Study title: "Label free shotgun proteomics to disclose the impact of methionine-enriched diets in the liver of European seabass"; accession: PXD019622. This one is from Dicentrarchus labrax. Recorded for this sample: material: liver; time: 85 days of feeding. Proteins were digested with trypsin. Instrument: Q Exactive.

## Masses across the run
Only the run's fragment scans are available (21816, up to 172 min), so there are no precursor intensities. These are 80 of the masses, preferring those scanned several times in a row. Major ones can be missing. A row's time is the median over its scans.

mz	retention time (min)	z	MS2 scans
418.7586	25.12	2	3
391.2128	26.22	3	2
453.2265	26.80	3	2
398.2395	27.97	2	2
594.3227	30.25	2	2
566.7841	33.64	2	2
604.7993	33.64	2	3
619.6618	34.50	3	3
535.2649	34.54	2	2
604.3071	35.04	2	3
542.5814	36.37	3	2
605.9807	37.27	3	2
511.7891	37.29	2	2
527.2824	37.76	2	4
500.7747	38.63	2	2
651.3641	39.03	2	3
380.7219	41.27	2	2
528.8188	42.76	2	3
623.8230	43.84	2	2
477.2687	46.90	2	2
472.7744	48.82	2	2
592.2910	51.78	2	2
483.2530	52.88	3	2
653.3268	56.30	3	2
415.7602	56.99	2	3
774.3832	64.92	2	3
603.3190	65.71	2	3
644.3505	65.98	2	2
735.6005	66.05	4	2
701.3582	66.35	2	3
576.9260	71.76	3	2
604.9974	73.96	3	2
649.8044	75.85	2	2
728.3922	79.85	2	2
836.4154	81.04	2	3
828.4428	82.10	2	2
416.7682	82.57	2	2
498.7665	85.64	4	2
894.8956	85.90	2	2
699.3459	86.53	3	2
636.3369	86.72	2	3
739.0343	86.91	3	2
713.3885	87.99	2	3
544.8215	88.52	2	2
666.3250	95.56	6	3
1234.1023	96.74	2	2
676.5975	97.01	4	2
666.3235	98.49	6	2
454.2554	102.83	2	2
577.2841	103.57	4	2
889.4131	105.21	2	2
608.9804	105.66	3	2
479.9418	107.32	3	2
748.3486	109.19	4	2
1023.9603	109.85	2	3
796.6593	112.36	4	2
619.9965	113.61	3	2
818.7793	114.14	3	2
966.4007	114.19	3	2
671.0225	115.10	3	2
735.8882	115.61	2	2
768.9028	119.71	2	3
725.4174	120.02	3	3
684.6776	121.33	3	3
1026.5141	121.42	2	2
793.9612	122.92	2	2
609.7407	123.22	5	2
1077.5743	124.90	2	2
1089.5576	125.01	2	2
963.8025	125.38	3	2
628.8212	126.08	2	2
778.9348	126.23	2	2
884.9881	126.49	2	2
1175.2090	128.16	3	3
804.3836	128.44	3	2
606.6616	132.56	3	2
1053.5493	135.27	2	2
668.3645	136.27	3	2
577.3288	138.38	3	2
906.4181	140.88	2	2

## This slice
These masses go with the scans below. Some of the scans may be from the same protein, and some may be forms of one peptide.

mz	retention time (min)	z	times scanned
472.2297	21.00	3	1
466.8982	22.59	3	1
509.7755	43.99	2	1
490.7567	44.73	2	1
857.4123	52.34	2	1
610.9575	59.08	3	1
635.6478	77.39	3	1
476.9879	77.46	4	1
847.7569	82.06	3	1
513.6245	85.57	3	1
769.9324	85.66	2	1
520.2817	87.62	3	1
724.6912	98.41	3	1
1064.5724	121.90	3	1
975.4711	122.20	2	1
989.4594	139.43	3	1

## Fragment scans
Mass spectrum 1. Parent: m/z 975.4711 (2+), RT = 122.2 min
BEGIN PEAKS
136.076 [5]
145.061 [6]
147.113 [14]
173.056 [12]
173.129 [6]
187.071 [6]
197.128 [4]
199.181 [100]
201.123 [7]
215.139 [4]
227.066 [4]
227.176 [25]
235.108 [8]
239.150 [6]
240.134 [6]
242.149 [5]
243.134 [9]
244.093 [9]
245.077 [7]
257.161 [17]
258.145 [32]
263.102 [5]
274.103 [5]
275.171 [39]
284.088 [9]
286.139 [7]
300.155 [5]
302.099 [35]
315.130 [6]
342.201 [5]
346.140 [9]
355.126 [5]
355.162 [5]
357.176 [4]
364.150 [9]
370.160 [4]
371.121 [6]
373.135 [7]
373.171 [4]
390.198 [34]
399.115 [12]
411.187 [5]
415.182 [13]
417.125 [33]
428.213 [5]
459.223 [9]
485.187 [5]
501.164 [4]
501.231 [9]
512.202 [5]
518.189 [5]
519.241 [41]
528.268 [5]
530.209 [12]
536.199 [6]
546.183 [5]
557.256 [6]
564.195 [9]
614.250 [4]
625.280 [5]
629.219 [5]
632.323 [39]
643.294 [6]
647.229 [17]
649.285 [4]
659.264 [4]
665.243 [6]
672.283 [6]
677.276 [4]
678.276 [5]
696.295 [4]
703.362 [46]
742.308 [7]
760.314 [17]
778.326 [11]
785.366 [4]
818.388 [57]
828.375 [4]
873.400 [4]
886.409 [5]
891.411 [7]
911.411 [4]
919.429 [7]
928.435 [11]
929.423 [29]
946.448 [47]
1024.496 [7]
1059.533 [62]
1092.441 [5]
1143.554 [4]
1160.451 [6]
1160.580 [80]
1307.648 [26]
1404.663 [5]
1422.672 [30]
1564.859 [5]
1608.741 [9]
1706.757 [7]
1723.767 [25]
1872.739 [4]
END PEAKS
Top candidate: LLDGEDFTLQDALEDQK [99%]
Peaks accounted for:
* 147.113 = y1 +K
* 275.171 = y2 +Q
* 390.198 = y3 +D
* 519.241 = y4 +E
* 632.323 = y5 +L
* 703.362 = y6 +A
* 818.388 = y7 +D
* 946.448 = y8 +Q
* 1059.533 = y9 +L
* 1160.580 = y10 +T
* 1307.648 = y11 +F
* 1422.672 = y12 +D
* 1608.741 = y14 +GE
* 1723.767 = y15 +D
* 227.176 = b2 +LL
* 342.201 = b3 +D
* 528.268 = b5 +GE
* 643.294 = b6 +D
* 891.411 = b8 +FT
* 257.161 = y2-H2O
* 258.145 = y2-NH3
* 373.171 = y3-NH3
* 501.231 = y4-H2O
* 928.435 = y8-H2O
* 929.423 = y8-NH3
* 1143.554 = y10-NH3
* 1404.663 = y12-H2O
* 625.280 = b6-H2O
* 873.400 = b8-H2O
* 199.181 = a2
* 145.061 = internal-DG-CO
* 173.056 = internal-DG
* 187.071 = internal-GE
* 197.128 = internal-TL-H2O
* 215.139 = internal-TL
* 227.066 = internal-ED-H2O
* 235.108 = internal-DF-CO
* 242.149 = internal-LQ
* 243.134 = internal-LE
* 244.093 = internal-QD
* 245.077 = internal-ED
* 263.102 = internal-DF
* 284.088 = internal-DGE-H2O
* 286.139 = internal-LDG
* 300.155 = internal-DAL
* 302.099 = internal-DGE
* 315.130 = internal-QDA
* 346.140 = internal-DFT-H2O
* 355.126 = internal-EDQ-H2O
* 357.176 = internal-LQD
* 364.150 = internal-DFT
* 373.135 = internal-EDQ
* 415.182 = internal-LDGE
* 417.125 = internal-DGED
* 428.213 = internal-LQDA

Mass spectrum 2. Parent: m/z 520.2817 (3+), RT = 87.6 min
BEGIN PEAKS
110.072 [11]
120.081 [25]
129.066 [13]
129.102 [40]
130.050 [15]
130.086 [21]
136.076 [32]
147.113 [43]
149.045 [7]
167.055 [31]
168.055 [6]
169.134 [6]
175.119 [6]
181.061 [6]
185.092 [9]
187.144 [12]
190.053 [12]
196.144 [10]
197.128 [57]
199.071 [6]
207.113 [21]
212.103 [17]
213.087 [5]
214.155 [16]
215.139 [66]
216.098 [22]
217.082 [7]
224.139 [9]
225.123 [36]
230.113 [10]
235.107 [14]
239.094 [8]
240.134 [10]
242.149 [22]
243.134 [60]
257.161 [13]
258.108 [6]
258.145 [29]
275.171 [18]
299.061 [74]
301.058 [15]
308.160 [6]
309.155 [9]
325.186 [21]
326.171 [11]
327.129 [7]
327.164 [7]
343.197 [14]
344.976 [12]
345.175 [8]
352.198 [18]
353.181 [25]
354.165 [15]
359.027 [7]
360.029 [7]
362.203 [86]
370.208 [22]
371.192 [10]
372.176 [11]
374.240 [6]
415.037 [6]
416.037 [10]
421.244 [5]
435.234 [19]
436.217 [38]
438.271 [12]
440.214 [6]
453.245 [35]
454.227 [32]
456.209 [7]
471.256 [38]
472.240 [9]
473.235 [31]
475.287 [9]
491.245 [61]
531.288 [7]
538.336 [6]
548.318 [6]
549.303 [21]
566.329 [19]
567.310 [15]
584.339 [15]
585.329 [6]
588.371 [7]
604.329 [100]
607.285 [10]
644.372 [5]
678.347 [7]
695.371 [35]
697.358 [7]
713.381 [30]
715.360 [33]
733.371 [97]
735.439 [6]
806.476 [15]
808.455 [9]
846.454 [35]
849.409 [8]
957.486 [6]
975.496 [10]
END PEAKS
Top candidate: QLQTLEIELESQK [99%]
Peaks accounted for:
* 147.113 = y1 +K
* 275.171 = y2 +Q
* 362.203 = y3 +S
* 491.245 = y4 +E
* 604.329 = y5 +L
* 733.371 = y6 +E
* 846.454 = y7 +I
* 975.496 = y8 +E
* 242.149 = b2 +QL
* 370.208 = b3 +Q
* 471.256 = b4 +T
* 584.339 = b5 +L
* 713.381 = b6 +E
* 129.102 = y1-H2O
* 130.086 = y1-NH3
* 257.161 = y2-H2O
* 258.145 = y2-NH3
* 345.175 = y3-NH3
* 473.235 = y4-H2O
* 715.360 = y6-H2O
* 957.486 = y8-H2O
* 224.139 = b2-H2O
* 225.123 = b2-NH3
* 352.198 = b3-H2O
* 353.181 = b3-NH3
* 453.245 = b4-H2O
* 454.227 = b4-NH3
* 566.329 = b5-H2O
* 567.310 = b5-NH3
* 695.371 = b6-H2O
* 808.455 = b7-H2O
* 214.155 = a2
* 187.144 = internal-TL-CO
* 197.128 = internal-TL-H2O
* 199.071 = internal-ES-H2O
* 212.103 = internal-QT-H2O
* 215.139 = internal-TL
* 216.098 = internal-SQ
* 217.082 = internal-ES
* 230.113 = internal-QT
* 243.134 = internal-LE
* 325.186 = internal-LQT-H2O
* 343.197 = internal-LQT
* 354.165 = internal-EIE-H2O
* 372.176 = internal-EIE
* 472.240 = internal-QTLE

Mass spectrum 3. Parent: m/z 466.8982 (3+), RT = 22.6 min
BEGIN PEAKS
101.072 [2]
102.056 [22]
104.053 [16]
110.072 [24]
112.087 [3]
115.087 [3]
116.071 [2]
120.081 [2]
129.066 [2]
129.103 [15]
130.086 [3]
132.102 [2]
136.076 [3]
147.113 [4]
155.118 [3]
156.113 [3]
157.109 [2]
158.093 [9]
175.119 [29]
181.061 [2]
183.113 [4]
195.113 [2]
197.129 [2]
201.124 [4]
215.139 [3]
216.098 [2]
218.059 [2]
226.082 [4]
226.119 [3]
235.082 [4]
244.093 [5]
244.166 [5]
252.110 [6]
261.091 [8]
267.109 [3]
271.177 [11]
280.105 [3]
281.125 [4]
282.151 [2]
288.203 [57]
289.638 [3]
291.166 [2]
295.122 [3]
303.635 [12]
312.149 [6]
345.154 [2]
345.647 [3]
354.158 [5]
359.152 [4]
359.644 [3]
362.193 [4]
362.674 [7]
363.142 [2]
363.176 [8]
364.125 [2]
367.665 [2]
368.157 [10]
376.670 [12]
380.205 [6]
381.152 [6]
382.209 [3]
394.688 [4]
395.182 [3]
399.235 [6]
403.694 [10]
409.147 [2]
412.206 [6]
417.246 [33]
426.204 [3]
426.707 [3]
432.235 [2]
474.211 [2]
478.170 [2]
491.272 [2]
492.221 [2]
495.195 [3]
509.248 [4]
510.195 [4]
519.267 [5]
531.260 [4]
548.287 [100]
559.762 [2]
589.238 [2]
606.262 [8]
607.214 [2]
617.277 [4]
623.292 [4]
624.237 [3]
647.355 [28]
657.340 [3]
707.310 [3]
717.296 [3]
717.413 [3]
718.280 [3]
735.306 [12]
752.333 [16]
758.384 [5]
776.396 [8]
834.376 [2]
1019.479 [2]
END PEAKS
Top candidate: KNHENEVMELR [99%]
Peaks accounted for:
* 175.119 = y1 +R
* 288.203 = y2 +L
* 417.246 = y3 +E
* 548.287 = y4 +M
* 647.355 = y5 +V
* 776.396 = y6 +E
* 1019.479 = y8 +EN
* 380.205 = b3 +KNH
* 509.248 = b4 +E
* 623.292 = b5 +N
* 312.149 = b5++
* 752.333 = b6 +E
* 376.670 = b6++
* 426.204 = b7++ +V
* 157.109 = y1-H2O
* 158.093 = y1-NH3
* 271.177 = y2-NH3
* 399.235 = y3-H2O
* 531.260 = y4-NH3
* 758.384 = y6-H2O
* 226.119 = b2-NH3
* 362.193 = b3-H2O
* 363.176 = b3-NH3
* 492.221 = b4-NH3
* 606.262 = b5-NH3
* 303.635 = b5-NH3++
* 735.306 = b6-NH3
* 367.665 = b6-H2O++
* 368.157 = b6-NH3++
* 834.376 = b7-NH3
* 216.098 = internal-EN-CO
* 226.082 = internal-EN-H2O
* 244.093 = internal-EN
* 252.110 = internal-NH
* 261.091 = internal-ME
* 267.109 = internal-HE
* 363.142 = internal-NHE-H2O
* 381.152 = internal-NHE
* 495.195 = internal-NHEN
* 510.195 = internal-HENE
* 102.056 = E immonium
* 104.053 = M immonium
* 110.072 = H immonium
* 112.087 = R-NH3 immonium
* 426.707 = b7++ isotope

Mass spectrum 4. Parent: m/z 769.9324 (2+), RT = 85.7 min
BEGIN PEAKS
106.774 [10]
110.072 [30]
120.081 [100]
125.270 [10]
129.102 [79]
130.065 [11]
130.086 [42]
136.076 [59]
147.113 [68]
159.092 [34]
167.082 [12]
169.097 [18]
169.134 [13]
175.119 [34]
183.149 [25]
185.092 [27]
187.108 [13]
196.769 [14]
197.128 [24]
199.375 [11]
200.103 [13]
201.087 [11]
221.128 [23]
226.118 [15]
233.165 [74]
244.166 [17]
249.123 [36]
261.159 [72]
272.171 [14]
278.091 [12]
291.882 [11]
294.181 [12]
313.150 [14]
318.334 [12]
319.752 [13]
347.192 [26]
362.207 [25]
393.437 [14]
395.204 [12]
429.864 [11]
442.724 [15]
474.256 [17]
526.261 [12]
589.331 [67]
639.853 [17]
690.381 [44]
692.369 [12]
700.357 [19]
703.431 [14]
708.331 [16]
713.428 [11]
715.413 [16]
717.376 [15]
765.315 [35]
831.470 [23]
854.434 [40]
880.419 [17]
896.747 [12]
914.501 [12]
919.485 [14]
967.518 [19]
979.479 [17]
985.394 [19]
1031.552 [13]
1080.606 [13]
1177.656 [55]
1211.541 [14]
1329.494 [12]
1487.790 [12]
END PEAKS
Top candidate: IFTPLLHQIEAEK [99%]
Peaks accounted for:
* 147.113 = y1 +K
* 347.192 = y3 +AE
* 717.376 = y6 +QIE
* 854.434 = y7 +H
* 967.518 = y8 +L
* 1080.606 = y9 +L
* 1177.656 = y10 +P
* 589.331 = y10++
* 639.853 = y11++ +T
* 261.159 = b2 +IF
* 362.207 = b3 +T
* 129.102 = y1-H2O
* 130.086 = y1-NH3
* 700.357 = y6-NH3
* 233.165 = a2
* 201.087 = internal-EA
* 221.128 = internal-FT-CO
* 249.123 = internal-FT
* 110.072 = H immonium
* 120.081 = F immonium

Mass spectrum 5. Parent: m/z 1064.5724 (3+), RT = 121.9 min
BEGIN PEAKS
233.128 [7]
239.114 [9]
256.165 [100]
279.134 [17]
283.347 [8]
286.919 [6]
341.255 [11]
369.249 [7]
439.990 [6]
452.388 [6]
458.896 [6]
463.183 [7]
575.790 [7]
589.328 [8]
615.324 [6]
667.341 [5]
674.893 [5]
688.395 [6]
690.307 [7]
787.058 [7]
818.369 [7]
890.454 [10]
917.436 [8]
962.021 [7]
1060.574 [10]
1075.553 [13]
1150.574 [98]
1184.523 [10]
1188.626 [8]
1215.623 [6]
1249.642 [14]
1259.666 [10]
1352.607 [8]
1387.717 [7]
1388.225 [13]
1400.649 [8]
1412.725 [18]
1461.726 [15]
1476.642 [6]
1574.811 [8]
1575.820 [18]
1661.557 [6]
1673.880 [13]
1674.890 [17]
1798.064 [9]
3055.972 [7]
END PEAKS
Top candidate: ALALPSLTSQPHQVLASDLVPYSDVQQVSK [60%]
Peaks accounted for:
* 589.328 = y5
* 688.395 = y6 +V
* 890.454 = y8 +SD
* 1150.574 = y10 +PY
* 575.790 = y10++
* 1249.642 = y11 +V
* 256.165 = b3 +ALA
* 369.249 = b4 +L
* 341.255 = a4
* 463.183 = internal-PYSD
* 690.307 = internal-PYSDVQ

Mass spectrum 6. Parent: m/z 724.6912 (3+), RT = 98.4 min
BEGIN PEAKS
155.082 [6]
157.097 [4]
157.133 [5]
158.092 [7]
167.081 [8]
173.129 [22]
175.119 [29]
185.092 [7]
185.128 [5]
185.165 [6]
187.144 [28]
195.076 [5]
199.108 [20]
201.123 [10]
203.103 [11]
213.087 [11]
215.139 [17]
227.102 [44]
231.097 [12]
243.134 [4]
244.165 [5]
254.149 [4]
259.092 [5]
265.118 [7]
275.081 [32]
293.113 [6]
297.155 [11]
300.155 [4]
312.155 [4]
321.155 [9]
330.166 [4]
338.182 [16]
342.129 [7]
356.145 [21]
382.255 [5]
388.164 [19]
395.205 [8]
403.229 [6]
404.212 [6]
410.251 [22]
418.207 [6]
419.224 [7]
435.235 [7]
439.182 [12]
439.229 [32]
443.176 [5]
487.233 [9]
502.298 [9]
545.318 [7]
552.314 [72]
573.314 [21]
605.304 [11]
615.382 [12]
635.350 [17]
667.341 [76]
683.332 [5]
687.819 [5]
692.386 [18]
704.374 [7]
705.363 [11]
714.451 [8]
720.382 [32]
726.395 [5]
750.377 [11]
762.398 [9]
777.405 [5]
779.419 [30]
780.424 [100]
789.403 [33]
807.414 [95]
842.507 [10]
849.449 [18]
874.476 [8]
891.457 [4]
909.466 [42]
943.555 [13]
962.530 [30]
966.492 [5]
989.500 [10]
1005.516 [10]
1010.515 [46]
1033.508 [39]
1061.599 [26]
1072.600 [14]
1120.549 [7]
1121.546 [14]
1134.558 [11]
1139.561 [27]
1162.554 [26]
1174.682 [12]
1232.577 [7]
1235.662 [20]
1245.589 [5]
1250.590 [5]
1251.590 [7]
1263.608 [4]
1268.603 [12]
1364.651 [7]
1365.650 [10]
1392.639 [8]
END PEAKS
Top candidate: RPGVYFSPEETELDLTYR [99%]
Peaks accounted for:
* 175.119 = y1 +R
* 338.182 = y2 +Y
* 439.229 = y3 +T
* 552.314 = y4 +L
* 667.341 = y5 +D
* 780.424 = y6 +L
* 909.466 = y7 +E
* 1010.515 = y8 +T
* 1139.561 = y9 +E
* 1268.603 = y10 +E
* 1365.650 = y11 +P
* 683.332 = y11++
* 410.251 = b4
* 573.314 = b5 +Y
* 720.382 = b6 +F
* 807.414 = b7 +S
* 404.212 = b7++
* 1033.508 = b9 +PE
* 1162.554 = b10 +E
* 1263.608 = b11 +T
* 1392.639 = b12 +E
* 158.092 = y1-NH3
* 321.155 = y2-NH3
* 891.457 = y7-H2O
* 1121.546 = y9-H2O
* 1250.590 = y10-H2O
* 789.403 = b7-H2O
* 395.205 = b7-H2O++
* 1245.589 = b11-H2O
* 687.819 = b12-H2O++
* 382.255 = a4
* 545.318 = a5
* 692.386 = a6
* 779.419 = a7
* 1005.516 = a9
* 1134.558 = a10
* 1364.651 = a12
* 155.082 = internal-PG
* 157.097 = internal-GV
* 167.081 = internal-SP-H2O
* 185.092 = internal-SP
* 187.144 = internal-LT-CO
* 199.108 = internal-PE-CO
* 203.103 = internal-ET-CO
* 213.087 = internal-ET-H2O
* 215.139 = internal-LT
* 227.102 = internal-PE
* 231.097 = internal-ET
* 243.134 = internal-EL
* 254.149 = internal-PGV
* 259.092 = internal-EE
* 265.118 = internal-TY
* 312.155 = internal-DLT-H2O
* 330.166 = internal-DLT
* 356.145 = internal-PEE
* 443.176 = internal-SPEE
* 1251.590 = y10-H2O isotope
Apparently also in the isolation window: NC(+57.02)IVIVDSLPYR [z=2] - b2 275.081, b3 388.164, y3 435.235, b4 487.233, y5 635.350, y6 750.377, y7 849.449, y8 962.530, y9 1061.599, y10 1174.682

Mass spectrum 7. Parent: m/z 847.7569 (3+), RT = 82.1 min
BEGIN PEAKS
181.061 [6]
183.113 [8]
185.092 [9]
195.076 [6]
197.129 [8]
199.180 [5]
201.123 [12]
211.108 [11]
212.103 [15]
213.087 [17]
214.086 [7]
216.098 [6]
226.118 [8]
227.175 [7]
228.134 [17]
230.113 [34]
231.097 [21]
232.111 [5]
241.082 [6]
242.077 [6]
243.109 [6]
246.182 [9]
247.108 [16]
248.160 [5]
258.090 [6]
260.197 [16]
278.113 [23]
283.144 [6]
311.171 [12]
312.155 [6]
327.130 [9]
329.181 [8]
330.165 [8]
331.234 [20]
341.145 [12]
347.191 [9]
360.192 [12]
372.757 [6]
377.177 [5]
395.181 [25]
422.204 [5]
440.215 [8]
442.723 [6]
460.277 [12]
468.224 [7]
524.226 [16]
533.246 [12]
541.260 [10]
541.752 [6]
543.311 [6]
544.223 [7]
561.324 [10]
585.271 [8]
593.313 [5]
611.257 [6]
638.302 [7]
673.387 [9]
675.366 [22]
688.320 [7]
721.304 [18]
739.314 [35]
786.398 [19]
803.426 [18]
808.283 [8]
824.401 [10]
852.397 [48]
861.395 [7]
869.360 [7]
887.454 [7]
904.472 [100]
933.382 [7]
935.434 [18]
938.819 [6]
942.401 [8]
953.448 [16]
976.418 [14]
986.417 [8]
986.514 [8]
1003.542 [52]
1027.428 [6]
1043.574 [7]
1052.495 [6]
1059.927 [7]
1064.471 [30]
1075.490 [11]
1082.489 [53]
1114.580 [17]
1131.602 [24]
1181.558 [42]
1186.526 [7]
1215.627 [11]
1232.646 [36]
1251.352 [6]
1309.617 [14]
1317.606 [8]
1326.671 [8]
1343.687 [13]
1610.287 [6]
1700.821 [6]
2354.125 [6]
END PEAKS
Top candidate: AWHESQITEVQTQVTQNTEALK [99%]
Peaks accounted for:
* 260.197 = y2 +LK
* 331.234 = y3 +A
* 460.277 = y4 +E
* 561.324 = y5 +T
* 675.366 = y6 +N
* 803.426 = y7 +Q
* 904.472 = y8 +T
* 1003.542 = y9 +V
* 1131.602 = y10 +Q
* 1232.646 = y11 +T
* 395.181 = b3 +AWH
* 524.226 = b4 +E
* 611.257 = b5 +S
* 739.314 = b6 +Q
* 852.397 = b7 +I
* 953.448 = b8 +T
* 1082.489 = b9 +E
* 541.752 = b9++
* 1181.558 = b10 +V
* 1309.617 = b11 +Q
* 543.311 = y5-H2O
* 329.181 = y6-H2O++
* 786.398 = y7-NH3
* 887.454 = y8-NH3
* 986.514 = y9-NH3
* 1114.580 = y10-NH3
* 1215.627 = y11-NH3
* 1343.687 = y12-NH3
* 721.304 = b6-H2O
* 935.434 = b8-H2O
* 468.224 = b8-H2O++
* 1064.471 = b9-H2O
* 824.401 = a7
* 183.113 = internal-VT-H2O
* 201.123 = internal-VT
* 212.103 = internal-QT-H2O
* 213.087 = internal-TE-H2O
* 216.098 = internal-SQ
* 228.134 = internal-VQ
* 230.113 = internal-QT
* 231.097 = internal-TE
* 243.109 = internal-QN
* 312.155 = internal-TEV-H2O
* 330.165 = internal-TEV

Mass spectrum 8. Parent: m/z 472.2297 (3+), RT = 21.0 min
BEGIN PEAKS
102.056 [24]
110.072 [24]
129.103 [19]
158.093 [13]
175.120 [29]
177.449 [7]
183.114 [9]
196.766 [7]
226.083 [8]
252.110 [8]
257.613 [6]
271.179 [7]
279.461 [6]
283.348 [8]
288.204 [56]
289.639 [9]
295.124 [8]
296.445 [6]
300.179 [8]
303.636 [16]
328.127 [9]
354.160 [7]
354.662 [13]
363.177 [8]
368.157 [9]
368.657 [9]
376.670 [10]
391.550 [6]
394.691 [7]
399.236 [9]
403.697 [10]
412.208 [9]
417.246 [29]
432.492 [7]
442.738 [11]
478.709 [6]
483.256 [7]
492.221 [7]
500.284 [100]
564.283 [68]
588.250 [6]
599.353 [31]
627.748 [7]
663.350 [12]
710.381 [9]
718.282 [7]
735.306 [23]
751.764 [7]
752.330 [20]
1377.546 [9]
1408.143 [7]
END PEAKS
Against scan 3, this peptide measures about 15.99 Da heavier. The peaks in common include scan 3's b6, b6++, y1, y2 and y3. Moved by the same mass: that scan's y4 to 564.283, y5 to 663.350.
Top candidate: KNHENEVM(+15.99)ELR [99%]
Peaks accounted for:
* 175.120 = y1 +R
* 288.204 = y2 +L
* 417.246 = y3 +E
* 564.283 = y4 +M(+15.99)
* 663.350 = y5 +V
* 752.330 = b6
* 376.670 = b6++
* 158.093 = y1-NH3
* 271.179 = y2-NH3
* 399.236 = y3-H2O
* 500.284 = y4-CH4SO
* 599.353 = y5-CH4SO
* 363.177 = b3-NH3
* 492.221 = b4-NH3
* 303.636 = b5-NH3++
* 735.306 = b6-NH3
* 368.157 = b6-NH3++
* 252.110 = internal-NH
* 102.056 = E immonium
* 110.072 = H immonium

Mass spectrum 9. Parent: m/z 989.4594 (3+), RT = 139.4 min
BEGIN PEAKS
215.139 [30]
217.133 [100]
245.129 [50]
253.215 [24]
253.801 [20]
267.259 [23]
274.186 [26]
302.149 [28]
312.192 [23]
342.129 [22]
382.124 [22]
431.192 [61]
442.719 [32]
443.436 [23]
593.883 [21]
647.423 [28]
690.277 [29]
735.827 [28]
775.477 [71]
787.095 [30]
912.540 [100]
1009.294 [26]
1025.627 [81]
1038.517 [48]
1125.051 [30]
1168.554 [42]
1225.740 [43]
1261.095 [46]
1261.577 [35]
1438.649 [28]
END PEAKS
Top candidate: SNPFGESGDSTSEDSEDSILHQLFIVR [90%]
Peaks accounted for:
* 274.186 = y2 +VR
* 647.423 = y5 +LFI
* 775.477 = y6 +Q
* 912.540 = y7 +H
* 1025.627 = y8 +L
* 1225.740 = y10 +SI
* 1038.517 = y18++
* 1261.095 = y23++
* 302.149 = internal-PFG
* 431.192 = internal-PFGE

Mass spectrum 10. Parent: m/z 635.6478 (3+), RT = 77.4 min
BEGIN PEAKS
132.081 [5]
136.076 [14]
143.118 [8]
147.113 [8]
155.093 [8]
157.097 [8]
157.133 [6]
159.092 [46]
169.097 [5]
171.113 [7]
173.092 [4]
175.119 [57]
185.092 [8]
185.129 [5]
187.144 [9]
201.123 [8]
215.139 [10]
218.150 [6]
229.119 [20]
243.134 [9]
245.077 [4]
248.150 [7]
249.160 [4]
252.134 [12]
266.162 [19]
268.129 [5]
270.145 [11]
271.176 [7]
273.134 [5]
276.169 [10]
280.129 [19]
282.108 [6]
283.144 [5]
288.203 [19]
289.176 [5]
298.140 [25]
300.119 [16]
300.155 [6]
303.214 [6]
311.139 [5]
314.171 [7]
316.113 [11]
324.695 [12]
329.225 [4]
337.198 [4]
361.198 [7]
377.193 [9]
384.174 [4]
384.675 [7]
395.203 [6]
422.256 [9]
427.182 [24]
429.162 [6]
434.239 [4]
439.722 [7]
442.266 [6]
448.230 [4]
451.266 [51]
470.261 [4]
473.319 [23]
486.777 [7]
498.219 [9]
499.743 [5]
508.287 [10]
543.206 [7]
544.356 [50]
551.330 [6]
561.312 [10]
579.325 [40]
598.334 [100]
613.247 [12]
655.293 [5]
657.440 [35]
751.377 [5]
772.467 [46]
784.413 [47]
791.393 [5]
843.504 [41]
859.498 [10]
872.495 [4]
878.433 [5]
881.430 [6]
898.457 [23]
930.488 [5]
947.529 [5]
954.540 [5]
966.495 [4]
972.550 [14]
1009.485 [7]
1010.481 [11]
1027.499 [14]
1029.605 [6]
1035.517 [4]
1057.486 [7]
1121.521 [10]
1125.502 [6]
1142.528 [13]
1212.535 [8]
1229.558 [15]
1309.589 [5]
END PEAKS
Top candidate: HKELAPSDENWFYIR [99%]
Peaks accounted for:
* 175.119 = y1 +R
* 288.203 = y2 +I
* 451.266 = y3 +Y
* 598.334 = y4 +F
* 784.413 = y5 +W
* 898.457 = y6 +N
* 1027.499 = y7 +E
* 1142.528 = y8 +D
* 1229.558 = y9 +S
* 266.162 = b2 +HK
* 395.203 = b3 +E
* 508.287 = b4 +L
* 579.325 = b5 +A
* 878.433 = b8 +PSD
* 439.722 = b8++
* 1121.521 = b10 +EN
* 271.176 = y2-NH3
* 434.239 = y3-NH3
* 881.430 = y6-NH3
* 1009.485 = y7-H2O
* 1010.481 = y7-NH3
* 1125.502 = y8-NH3
* 1212.535 = y9-NH3
* 1309.589 = y10-NH3
* 655.293 = y10-NH3++
* 248.150 = b2-H2O
* 377.193 = b3-H2O
* 561.312 = b5-H2O
* 551.330 = a5
* 157.097 = internal-PS-CO
* 157.133 = internal-LA-CO
* 169.097 = internal-AP
* 185.092 = internal-PS
* 185.129 = internal-LA
* 215.139 = internal-EL-CO
* 243.134 = internal-EL
* 245.077 = internal-DE
* 282.108 = internal-PSD-H2O
* 283.144 = internal-FY-CO
* 300.119 = internal-PSD
* 311.139 = internal-FY
* 314.171 = internal-ELA
* 429.162 = internal-PSDE
* 442.266 = internal-KELA
* 543.206 = internal-PSDEN
* 136.076 = Y immonium
* 159.092 = W immonium

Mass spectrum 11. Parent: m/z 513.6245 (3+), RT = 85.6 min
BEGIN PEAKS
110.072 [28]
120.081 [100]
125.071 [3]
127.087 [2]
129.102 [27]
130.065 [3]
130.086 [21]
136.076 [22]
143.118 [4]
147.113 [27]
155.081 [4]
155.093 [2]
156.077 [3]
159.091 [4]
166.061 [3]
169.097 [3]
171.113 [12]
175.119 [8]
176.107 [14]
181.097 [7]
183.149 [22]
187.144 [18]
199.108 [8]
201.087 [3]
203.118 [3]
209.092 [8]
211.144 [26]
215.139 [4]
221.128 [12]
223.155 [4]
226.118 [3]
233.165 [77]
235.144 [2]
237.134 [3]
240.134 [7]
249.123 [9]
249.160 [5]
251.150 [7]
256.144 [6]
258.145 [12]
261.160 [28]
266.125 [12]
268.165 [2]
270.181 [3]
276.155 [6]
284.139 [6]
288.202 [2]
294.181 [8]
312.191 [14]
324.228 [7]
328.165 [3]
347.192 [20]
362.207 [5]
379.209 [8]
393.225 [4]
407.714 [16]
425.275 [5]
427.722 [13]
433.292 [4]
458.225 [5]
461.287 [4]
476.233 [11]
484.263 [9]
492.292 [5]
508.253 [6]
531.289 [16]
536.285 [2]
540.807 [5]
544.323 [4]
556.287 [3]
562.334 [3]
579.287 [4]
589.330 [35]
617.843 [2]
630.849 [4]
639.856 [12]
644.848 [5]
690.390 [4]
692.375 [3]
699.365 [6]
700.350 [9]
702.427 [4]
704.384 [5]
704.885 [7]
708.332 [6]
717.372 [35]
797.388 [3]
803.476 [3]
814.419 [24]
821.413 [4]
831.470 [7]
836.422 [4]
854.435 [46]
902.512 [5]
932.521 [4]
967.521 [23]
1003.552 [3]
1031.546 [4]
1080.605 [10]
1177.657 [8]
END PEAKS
Same neutral mass as scan 4, at another charge and at about the same time. Recurring here: that scan's y1, y3, y6, y7, y8, y9, y10 and y11++.
Top candidate: IFTPLLHQIEAEK [99%]
Peaks accounted for:
* 147.113 = y1 +K
* 276.155 = y2 +E
* 347.192 = y3 +A
* 476.233 = y4 +E
* 717.372 = y6 +QI
* 854.435 = y7 +H
* 427.722 = y7++
* 967.521 = y8 +L
* 484.263 = y8++
* 1080.605 = y9 +L
* 540.807 = y9++
* 1177.657 = y10 +P
* 393.225 = y10+++
* 639.856 = y11++ +T
* 261.160 = b2 +IF
* 362.207 = b3 +T
* 129.102 = y1-H2O
* 130.086 = y1-NH3
* 258.145 = y2-H2O
* 458.225 = y4-H2O
* 699.365 = y6-H2O
* 700.350 = y6-NH3
* 836.422 = y7-H2O
* 630.849 = y11-H2O++
* 704.384 = y12-H2O++
* 233.165 = a2
* 171.113 = internal-TP-CO
* 181.097 = internal-TP-H2O
* 183.149 = internal-PL-CO
* 199.108 = internal-TP
* 201.087 = internal-EA
* 211.144 = internal-PL
* 221.128 = internal-FT-CO
* 223.155 = internal-LH-CO
* 249.123 = internal-FT
* 251.150 = internal-LH
* 266.125 = internal-HQ
* 294.181 = internal-TPL-H2O
* 312.191 = internal-TPL
* 324.228 = internal-PLL
* 379.209 = internal-LHQ
* 425.275 = internal-TPLL
* 461.287 = internal-PLLH
* 492.292 = internal-LLHQ
* 508.253 = internal-HQIE
* 702.427 = internal-PLLHQI
* 110.072 = H immonium
* 120.081 = F immonium
* 704.885 = y12-H2O++ isotope

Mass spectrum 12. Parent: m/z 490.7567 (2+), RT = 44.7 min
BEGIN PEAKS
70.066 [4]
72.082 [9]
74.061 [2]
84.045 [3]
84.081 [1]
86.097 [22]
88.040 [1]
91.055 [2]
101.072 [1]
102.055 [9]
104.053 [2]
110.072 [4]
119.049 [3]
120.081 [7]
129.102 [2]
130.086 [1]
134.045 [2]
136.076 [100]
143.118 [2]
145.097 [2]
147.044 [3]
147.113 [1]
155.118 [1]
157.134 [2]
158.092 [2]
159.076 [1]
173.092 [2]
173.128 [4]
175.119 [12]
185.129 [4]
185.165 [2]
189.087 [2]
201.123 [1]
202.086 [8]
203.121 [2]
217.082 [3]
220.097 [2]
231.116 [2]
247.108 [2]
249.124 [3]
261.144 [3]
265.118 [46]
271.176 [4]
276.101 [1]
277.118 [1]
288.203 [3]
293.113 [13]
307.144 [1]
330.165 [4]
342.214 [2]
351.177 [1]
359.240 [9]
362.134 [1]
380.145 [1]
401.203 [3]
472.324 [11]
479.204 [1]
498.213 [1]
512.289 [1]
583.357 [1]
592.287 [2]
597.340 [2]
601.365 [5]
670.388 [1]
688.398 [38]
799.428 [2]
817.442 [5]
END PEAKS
Top candidate: YESELAIR [99%]
Peaks accounted for:
* 175.119 = y1 +R
* 288.203 = y2 +I
* 359.240 = y3 +A
* 472.324 = y4 +L
* 601.365 = y5 +E
* 688.398 = y6 +S
* 817.442 = y7 +E
* 293.113 = b2 +YE
* 380.145 = b3 +S
* 158.092 = y1-NH3
* 271.176 = y2-NH3
* 342.214 = y3-NH3
* 583.357 = y5-H2O
* 670.388 = y6-H2O
* 799.428 = y7-H2O
* 362.134 = b3-H2O
* 265.118 = a2
* 157.134 = internal-LA-CO
* 185.129 = internal-LA
* 189.087 = internal-ES-CO
* 217.082 = internal-ES
* 330.165 = internal-SEL
* 401.203 = internal-SELA
* 84.045 = E-H2O immonium
* 86.097 = L/I immonium
* 102.055 = E immonium
* 136.076 = Y immonium

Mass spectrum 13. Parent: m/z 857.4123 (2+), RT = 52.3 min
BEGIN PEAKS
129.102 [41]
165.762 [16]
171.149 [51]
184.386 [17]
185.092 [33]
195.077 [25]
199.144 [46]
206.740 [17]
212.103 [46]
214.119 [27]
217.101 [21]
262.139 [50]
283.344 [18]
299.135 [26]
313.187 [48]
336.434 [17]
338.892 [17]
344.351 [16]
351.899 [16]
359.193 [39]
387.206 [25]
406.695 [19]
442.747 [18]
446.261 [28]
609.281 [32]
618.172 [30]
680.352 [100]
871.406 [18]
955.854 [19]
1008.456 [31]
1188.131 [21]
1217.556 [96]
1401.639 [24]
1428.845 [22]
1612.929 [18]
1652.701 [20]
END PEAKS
Top candidate: VVNPSPDDEDTVAIDK [90%]
Peaks accounted for:
* 262.139 = y2 +DK
* 446.261 = y4 +AI
* 1217.556 = y11
* 609.281 = y11++
* 1401.639 = y13 +PS
* 199.144 = b2 +VV
* 313.187 = b3 +N
* 129.102 = y1-H2O
* 171.149 = a2
* 299.135 = internal-NPS

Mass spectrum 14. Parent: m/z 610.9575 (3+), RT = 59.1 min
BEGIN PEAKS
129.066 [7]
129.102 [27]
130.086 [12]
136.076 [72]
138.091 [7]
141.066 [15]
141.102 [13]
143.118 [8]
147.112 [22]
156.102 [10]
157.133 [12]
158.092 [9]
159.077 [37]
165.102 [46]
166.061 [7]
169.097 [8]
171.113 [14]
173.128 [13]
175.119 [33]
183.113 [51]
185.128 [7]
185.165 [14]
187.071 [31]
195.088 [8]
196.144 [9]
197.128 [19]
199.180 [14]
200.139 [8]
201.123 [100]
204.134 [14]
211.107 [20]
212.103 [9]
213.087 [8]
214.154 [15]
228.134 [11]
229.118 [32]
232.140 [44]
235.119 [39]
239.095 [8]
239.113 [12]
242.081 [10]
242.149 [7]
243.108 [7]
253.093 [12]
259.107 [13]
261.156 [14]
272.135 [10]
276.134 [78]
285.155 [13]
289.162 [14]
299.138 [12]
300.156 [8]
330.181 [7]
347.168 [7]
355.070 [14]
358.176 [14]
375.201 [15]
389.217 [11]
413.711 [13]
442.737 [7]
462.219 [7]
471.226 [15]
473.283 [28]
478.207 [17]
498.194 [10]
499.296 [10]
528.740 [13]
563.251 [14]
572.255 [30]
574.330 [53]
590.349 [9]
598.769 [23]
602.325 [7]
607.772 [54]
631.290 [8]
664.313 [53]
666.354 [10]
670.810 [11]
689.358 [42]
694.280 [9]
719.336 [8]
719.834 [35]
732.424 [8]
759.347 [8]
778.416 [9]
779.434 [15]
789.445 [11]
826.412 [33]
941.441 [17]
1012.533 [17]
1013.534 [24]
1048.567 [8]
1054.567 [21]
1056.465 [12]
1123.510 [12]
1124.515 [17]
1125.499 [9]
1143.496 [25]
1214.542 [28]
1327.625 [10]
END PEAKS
Top candidate: EVFQIASDDHDTAINR [99%]
Peaks accounted for:
* 175.119 = y1 +R
* 289.162 = y2 +N
* 473.283 = y4 +AI
* 574.330 = y5 +T
* 689.358 = y6 +D
* 826.412 = y7 +H
* 413.711 = y7++
* 941.441 = y8 +D
* 471.226 = y8++
* 1056.465 = y9 +D
* 528.740 = y9++
* 1143.496 = y10 +S
* 572.255 = y10++
* 1214.542 = y11 +A
* 607.772 = y11++
* 1327.625 = y12 +I
* 664.313 = y12++
* 229.118 = b2 +EV
* 158.092 = y1-NH3
* 272.135 = y2-NH3
* 462.219 = y8-H2O++
* 598.769 = y11-H2O++
* 719.336 = y13-H2O++
* 719.834 = y13-NH3++
* 211.107 = b2-H2O
* 358.176 = b3-H2O
* 563.251 = b10-NH3++
* 201.123 = a2
* 141.066 = internal-AS-H2O
* 157.133 = internal-IA-CO
* 159.077 = internal-AS
* 185.128 = internal-IA
* 200.139 = internal-IN-CO
* 214.154 = internal-QI-CO
* 228.134 = internal-IN
* 242.149 = internal-QI
* 253.093 = internal-DH
* 276.134 = internal-FQ
* 375.201 = internal-VFQ
* 389.217 = internal-FQI

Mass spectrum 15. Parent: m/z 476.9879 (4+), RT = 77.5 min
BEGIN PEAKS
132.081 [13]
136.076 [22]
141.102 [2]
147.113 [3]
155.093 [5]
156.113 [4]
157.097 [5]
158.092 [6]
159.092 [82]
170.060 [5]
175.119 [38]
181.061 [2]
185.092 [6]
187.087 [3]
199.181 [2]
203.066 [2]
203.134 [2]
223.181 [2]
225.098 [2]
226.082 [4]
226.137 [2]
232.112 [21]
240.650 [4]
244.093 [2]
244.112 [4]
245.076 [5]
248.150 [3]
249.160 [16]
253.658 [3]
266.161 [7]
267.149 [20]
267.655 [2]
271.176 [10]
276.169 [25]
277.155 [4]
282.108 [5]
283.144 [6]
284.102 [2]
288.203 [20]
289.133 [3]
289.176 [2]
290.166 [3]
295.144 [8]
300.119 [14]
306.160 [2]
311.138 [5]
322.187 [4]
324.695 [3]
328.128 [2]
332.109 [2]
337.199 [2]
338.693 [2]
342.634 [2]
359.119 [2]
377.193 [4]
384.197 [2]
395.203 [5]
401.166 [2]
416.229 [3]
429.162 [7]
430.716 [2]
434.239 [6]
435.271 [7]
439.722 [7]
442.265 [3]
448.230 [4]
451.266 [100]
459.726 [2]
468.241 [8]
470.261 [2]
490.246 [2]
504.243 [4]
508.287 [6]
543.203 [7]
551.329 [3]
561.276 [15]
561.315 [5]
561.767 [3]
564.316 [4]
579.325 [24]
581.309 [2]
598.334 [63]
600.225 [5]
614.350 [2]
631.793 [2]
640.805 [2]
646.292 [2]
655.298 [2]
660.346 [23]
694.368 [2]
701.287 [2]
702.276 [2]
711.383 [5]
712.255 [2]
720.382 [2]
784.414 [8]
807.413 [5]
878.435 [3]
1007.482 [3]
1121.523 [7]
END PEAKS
The same neutral mass as scan 10, in a different charge state and at about the same time. Shared peaks include that scan's b8, b8++, b10, y1, y2, y3, y4 and y5.
Top candidate: HKELAPSDENWFYIR [99%]
Peaks accounted for:
* 175.119 = y1 +R
* 288.203 = y2 +I
* 451.266 = y3 +Y
* 226.137 = y3++
* 598.334 = y4 +F
* 784.414 = y5 +W
* 266.161 = b2 +HK
* 395.203 = b3 +E
* 508.287 = b4 +L
* 579.325 = b5 +A
* 290.166 = b5++
* 338.693 = b6++ +P
* 878.435 = b8 +SD
* 439.722 = b8++
* 1007.482 = b9 +E
* 504.243 = b9++
* 1121.523 = b10 +N
* 158.092 = y1-NH3
* 271.176 = y2-NH3
* 434.239 = y3-NH3
* 581.309 = y4-NH3
* 384.197 = y5-NH3++
* 655.298 = y10-NH3++
* 248.150 = b2-H2O
* 377.193 = b3-H2O
* 561.315 = b5-H2O
* 430.716 = b8-H2O++
* 551.329 = a5
* 157.097 = internal-PS-CO
* 185.092 = internal-PS
* 203.066 = internal-SD
* 226.082 = internal-EN-H2O
* 244.093 = internal-EN
* 245.076 = internal-DE
* 249.160 = internal-YI-CO
* 277.155 = internal-YI
* 282.108 = internal-PSD-H2O
* 283.144 = internal-FY-CO
* 300.119 = internal-PSD
* 311.138 = internal-FY
* 332.109 = internal-SDE
* 359.119 = internal-DEN
* 429.162 = internal-PSDE
* 442.265 = internal-KELA
* 543.203 = internal-PSDEN
* 136.076 = Y immonium
* 159.092 = W immonium

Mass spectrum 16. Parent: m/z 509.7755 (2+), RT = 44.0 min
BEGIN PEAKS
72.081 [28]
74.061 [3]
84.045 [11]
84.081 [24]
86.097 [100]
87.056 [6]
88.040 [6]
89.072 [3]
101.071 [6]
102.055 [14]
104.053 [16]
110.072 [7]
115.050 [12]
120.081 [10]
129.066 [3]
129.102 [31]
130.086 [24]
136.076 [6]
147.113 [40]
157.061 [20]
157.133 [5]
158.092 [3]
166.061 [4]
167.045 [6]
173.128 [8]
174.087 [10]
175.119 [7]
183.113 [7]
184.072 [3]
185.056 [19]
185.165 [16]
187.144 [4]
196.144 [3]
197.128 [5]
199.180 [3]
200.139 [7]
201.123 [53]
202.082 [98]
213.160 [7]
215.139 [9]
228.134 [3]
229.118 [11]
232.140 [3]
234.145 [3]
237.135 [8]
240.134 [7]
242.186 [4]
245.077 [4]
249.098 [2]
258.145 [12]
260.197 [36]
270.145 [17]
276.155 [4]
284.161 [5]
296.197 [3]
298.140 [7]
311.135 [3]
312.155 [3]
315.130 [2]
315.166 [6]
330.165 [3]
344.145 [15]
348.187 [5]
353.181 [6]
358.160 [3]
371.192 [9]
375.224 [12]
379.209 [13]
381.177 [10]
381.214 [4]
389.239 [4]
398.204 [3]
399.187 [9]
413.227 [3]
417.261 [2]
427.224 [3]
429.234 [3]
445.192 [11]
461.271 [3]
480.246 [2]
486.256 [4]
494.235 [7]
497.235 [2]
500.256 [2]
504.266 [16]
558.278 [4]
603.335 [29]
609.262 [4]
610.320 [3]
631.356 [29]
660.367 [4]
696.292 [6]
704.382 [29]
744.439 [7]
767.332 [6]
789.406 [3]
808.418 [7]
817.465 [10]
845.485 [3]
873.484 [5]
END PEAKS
Top candidate: SNLTVEDIK [99%]
Peaks accounted for:
* 147.113 = y1 +K
* 260.197 = y2 +I
* 375.224 = y3 +D
* 504.266 = y4 +E
* 603.335 = y5 +V
* 704.382 = y6 +T
* 817.465 = y7 +L
* 202.082 = b2 +SN
* 315.166 = b3 +L
* 129.102 = y1-H2O
* 130.086 = y1-NH3
* 242.186 = y2-H2O
* 486.256 = y4-H2O
* 184.072 = b2-H2O
* 185.056 = b2-NH3
* 298.140 = b3-NH3
* 398.204 = b4-H2O
* 399.187 = b4-NH3
* 174.087 = a2
* 173.128 = internal-TV-CO
* 183.113 = internal-TV-H2O
* 187.144 = internal-LT-CO
* 197.128 = internal-LT-H2O
* 200.139 = internal-NL-CO
* 201.123 = internal-TV
* 215.139 = internal-LT
* 228.134 = internal-NL
* 229.118 = internal-VE
* 245.077 = internal-ED
* 312.155 = internal-TVE-H2O
* 330.165 = internal-TVE
* 344.145 = internal-VED
* 358.160 = internal-EDI
* 445.192 = internal-TVED
* 72.081 = V immonium
* 74.061 = T immonium
* 84.045 = E-H2O immonium
* 84.081 = K-NH3 immonium
* 86.097 = L/I immonium
* 87.056 = N immonium
* 88.040 = D immonium
* 102.055 = E immonium
Apparently also in the isolation window: EKEQLMASDDFGR [z=3] - y1 175.119, y2 232.140, b2 258.145, y3 379.209, y4 494.235, y5 609.262, y6 696.292, y7 767.332

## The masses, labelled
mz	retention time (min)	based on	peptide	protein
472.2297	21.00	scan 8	KNHENEVM(+15.99)ELR	Keratin 18a, tandem duplicate 1 (A0A8P4KAR8) (or a close relative)
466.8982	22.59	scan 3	KNHENEVMELR	Keratin 18a, tandem duplicate 1 (A0A8P4KAR8) (or a close relative)
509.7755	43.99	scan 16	SNLTVEDIK	Glucose-6-phosphate 1-dehydrogenase (A0A8C4I9B1)
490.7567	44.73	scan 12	YESELAIR	Keratin 18a, tandem duplicate 1 (A0A8P4KAR8) (or a close relative)
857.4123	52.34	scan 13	VVNPSPDDEDTVAIDK	COMTD1
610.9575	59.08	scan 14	EVFQIASDDHDTAINR	appl1
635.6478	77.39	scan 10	HKELAPSDENWFYIR	Small ribosomal subunit protein eS19 (A0A8P4JYT0)
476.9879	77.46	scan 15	HKELAPSDENWFYIR	Small ribosomal subunit protein eS19 (A0A8P4JYT0)
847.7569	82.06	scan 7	AWHESQITEVQTQVTQNTEALK	Keratin 18a, tandem duplicate 1 (A0A8P4KAR8) (or a close relative)
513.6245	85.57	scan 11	IFTPLLHQIEAEK	Glucose-6-phosphate 1-dehydrogenase (A0A8C4I9B1)
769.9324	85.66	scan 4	IFTPLLHQIEAEK	Glucose-6-phosphate 1-dehydrogenase (A0A8C4I9B1)
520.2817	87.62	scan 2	QLQTLEIELESQK	Keratin 18a, tandem duplicate 1 (A0A8P4KAR8) (or a close relative)
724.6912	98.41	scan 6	RPGVYFSPEETELDLTYR	Glucose-6-phosphate 1-dehydrogenase (A0A8C4I9B1)
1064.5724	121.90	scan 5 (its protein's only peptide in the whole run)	ALALPSLTSQPHQVLASDLVPYSDVQQVSK (uncertain)	lamtor1, if the peptide is right (rests on one peptide)
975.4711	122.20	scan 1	LLDGEDFTLQDALEDQK	Keratin 18a, tandem duplicate 1 (A0A8P4KAR8) (or a close relative)
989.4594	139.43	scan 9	SNPFGESGDSTSEDSEDSILHQLFIVR	appl1

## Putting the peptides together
- Scans 1, 2, 3, 7, 8 and 12: 5 peptides of Keratin 18a, tandem duplicate 1 (LOC127377292, A0A8P4KAR8). These scans cover residues 174-181, 221-231, 275-296, 308-320 and 389-405 of its 433 residues.
- Scans 4, 6, 11 and 16: 3 peptides of Glucose-6-phosphate 1-dehydrogenase (A0A8C4I9B1). These scans cover residues 77-85, 412-429 and 468-480 of its 519 residues.
- Scans 9 and 14: 2 peptides of DCC-interacting protein 13-alpha (appl1, A0A8C4DDM4). These scans cover residues 131-146 and 478-504 of its 708 residues.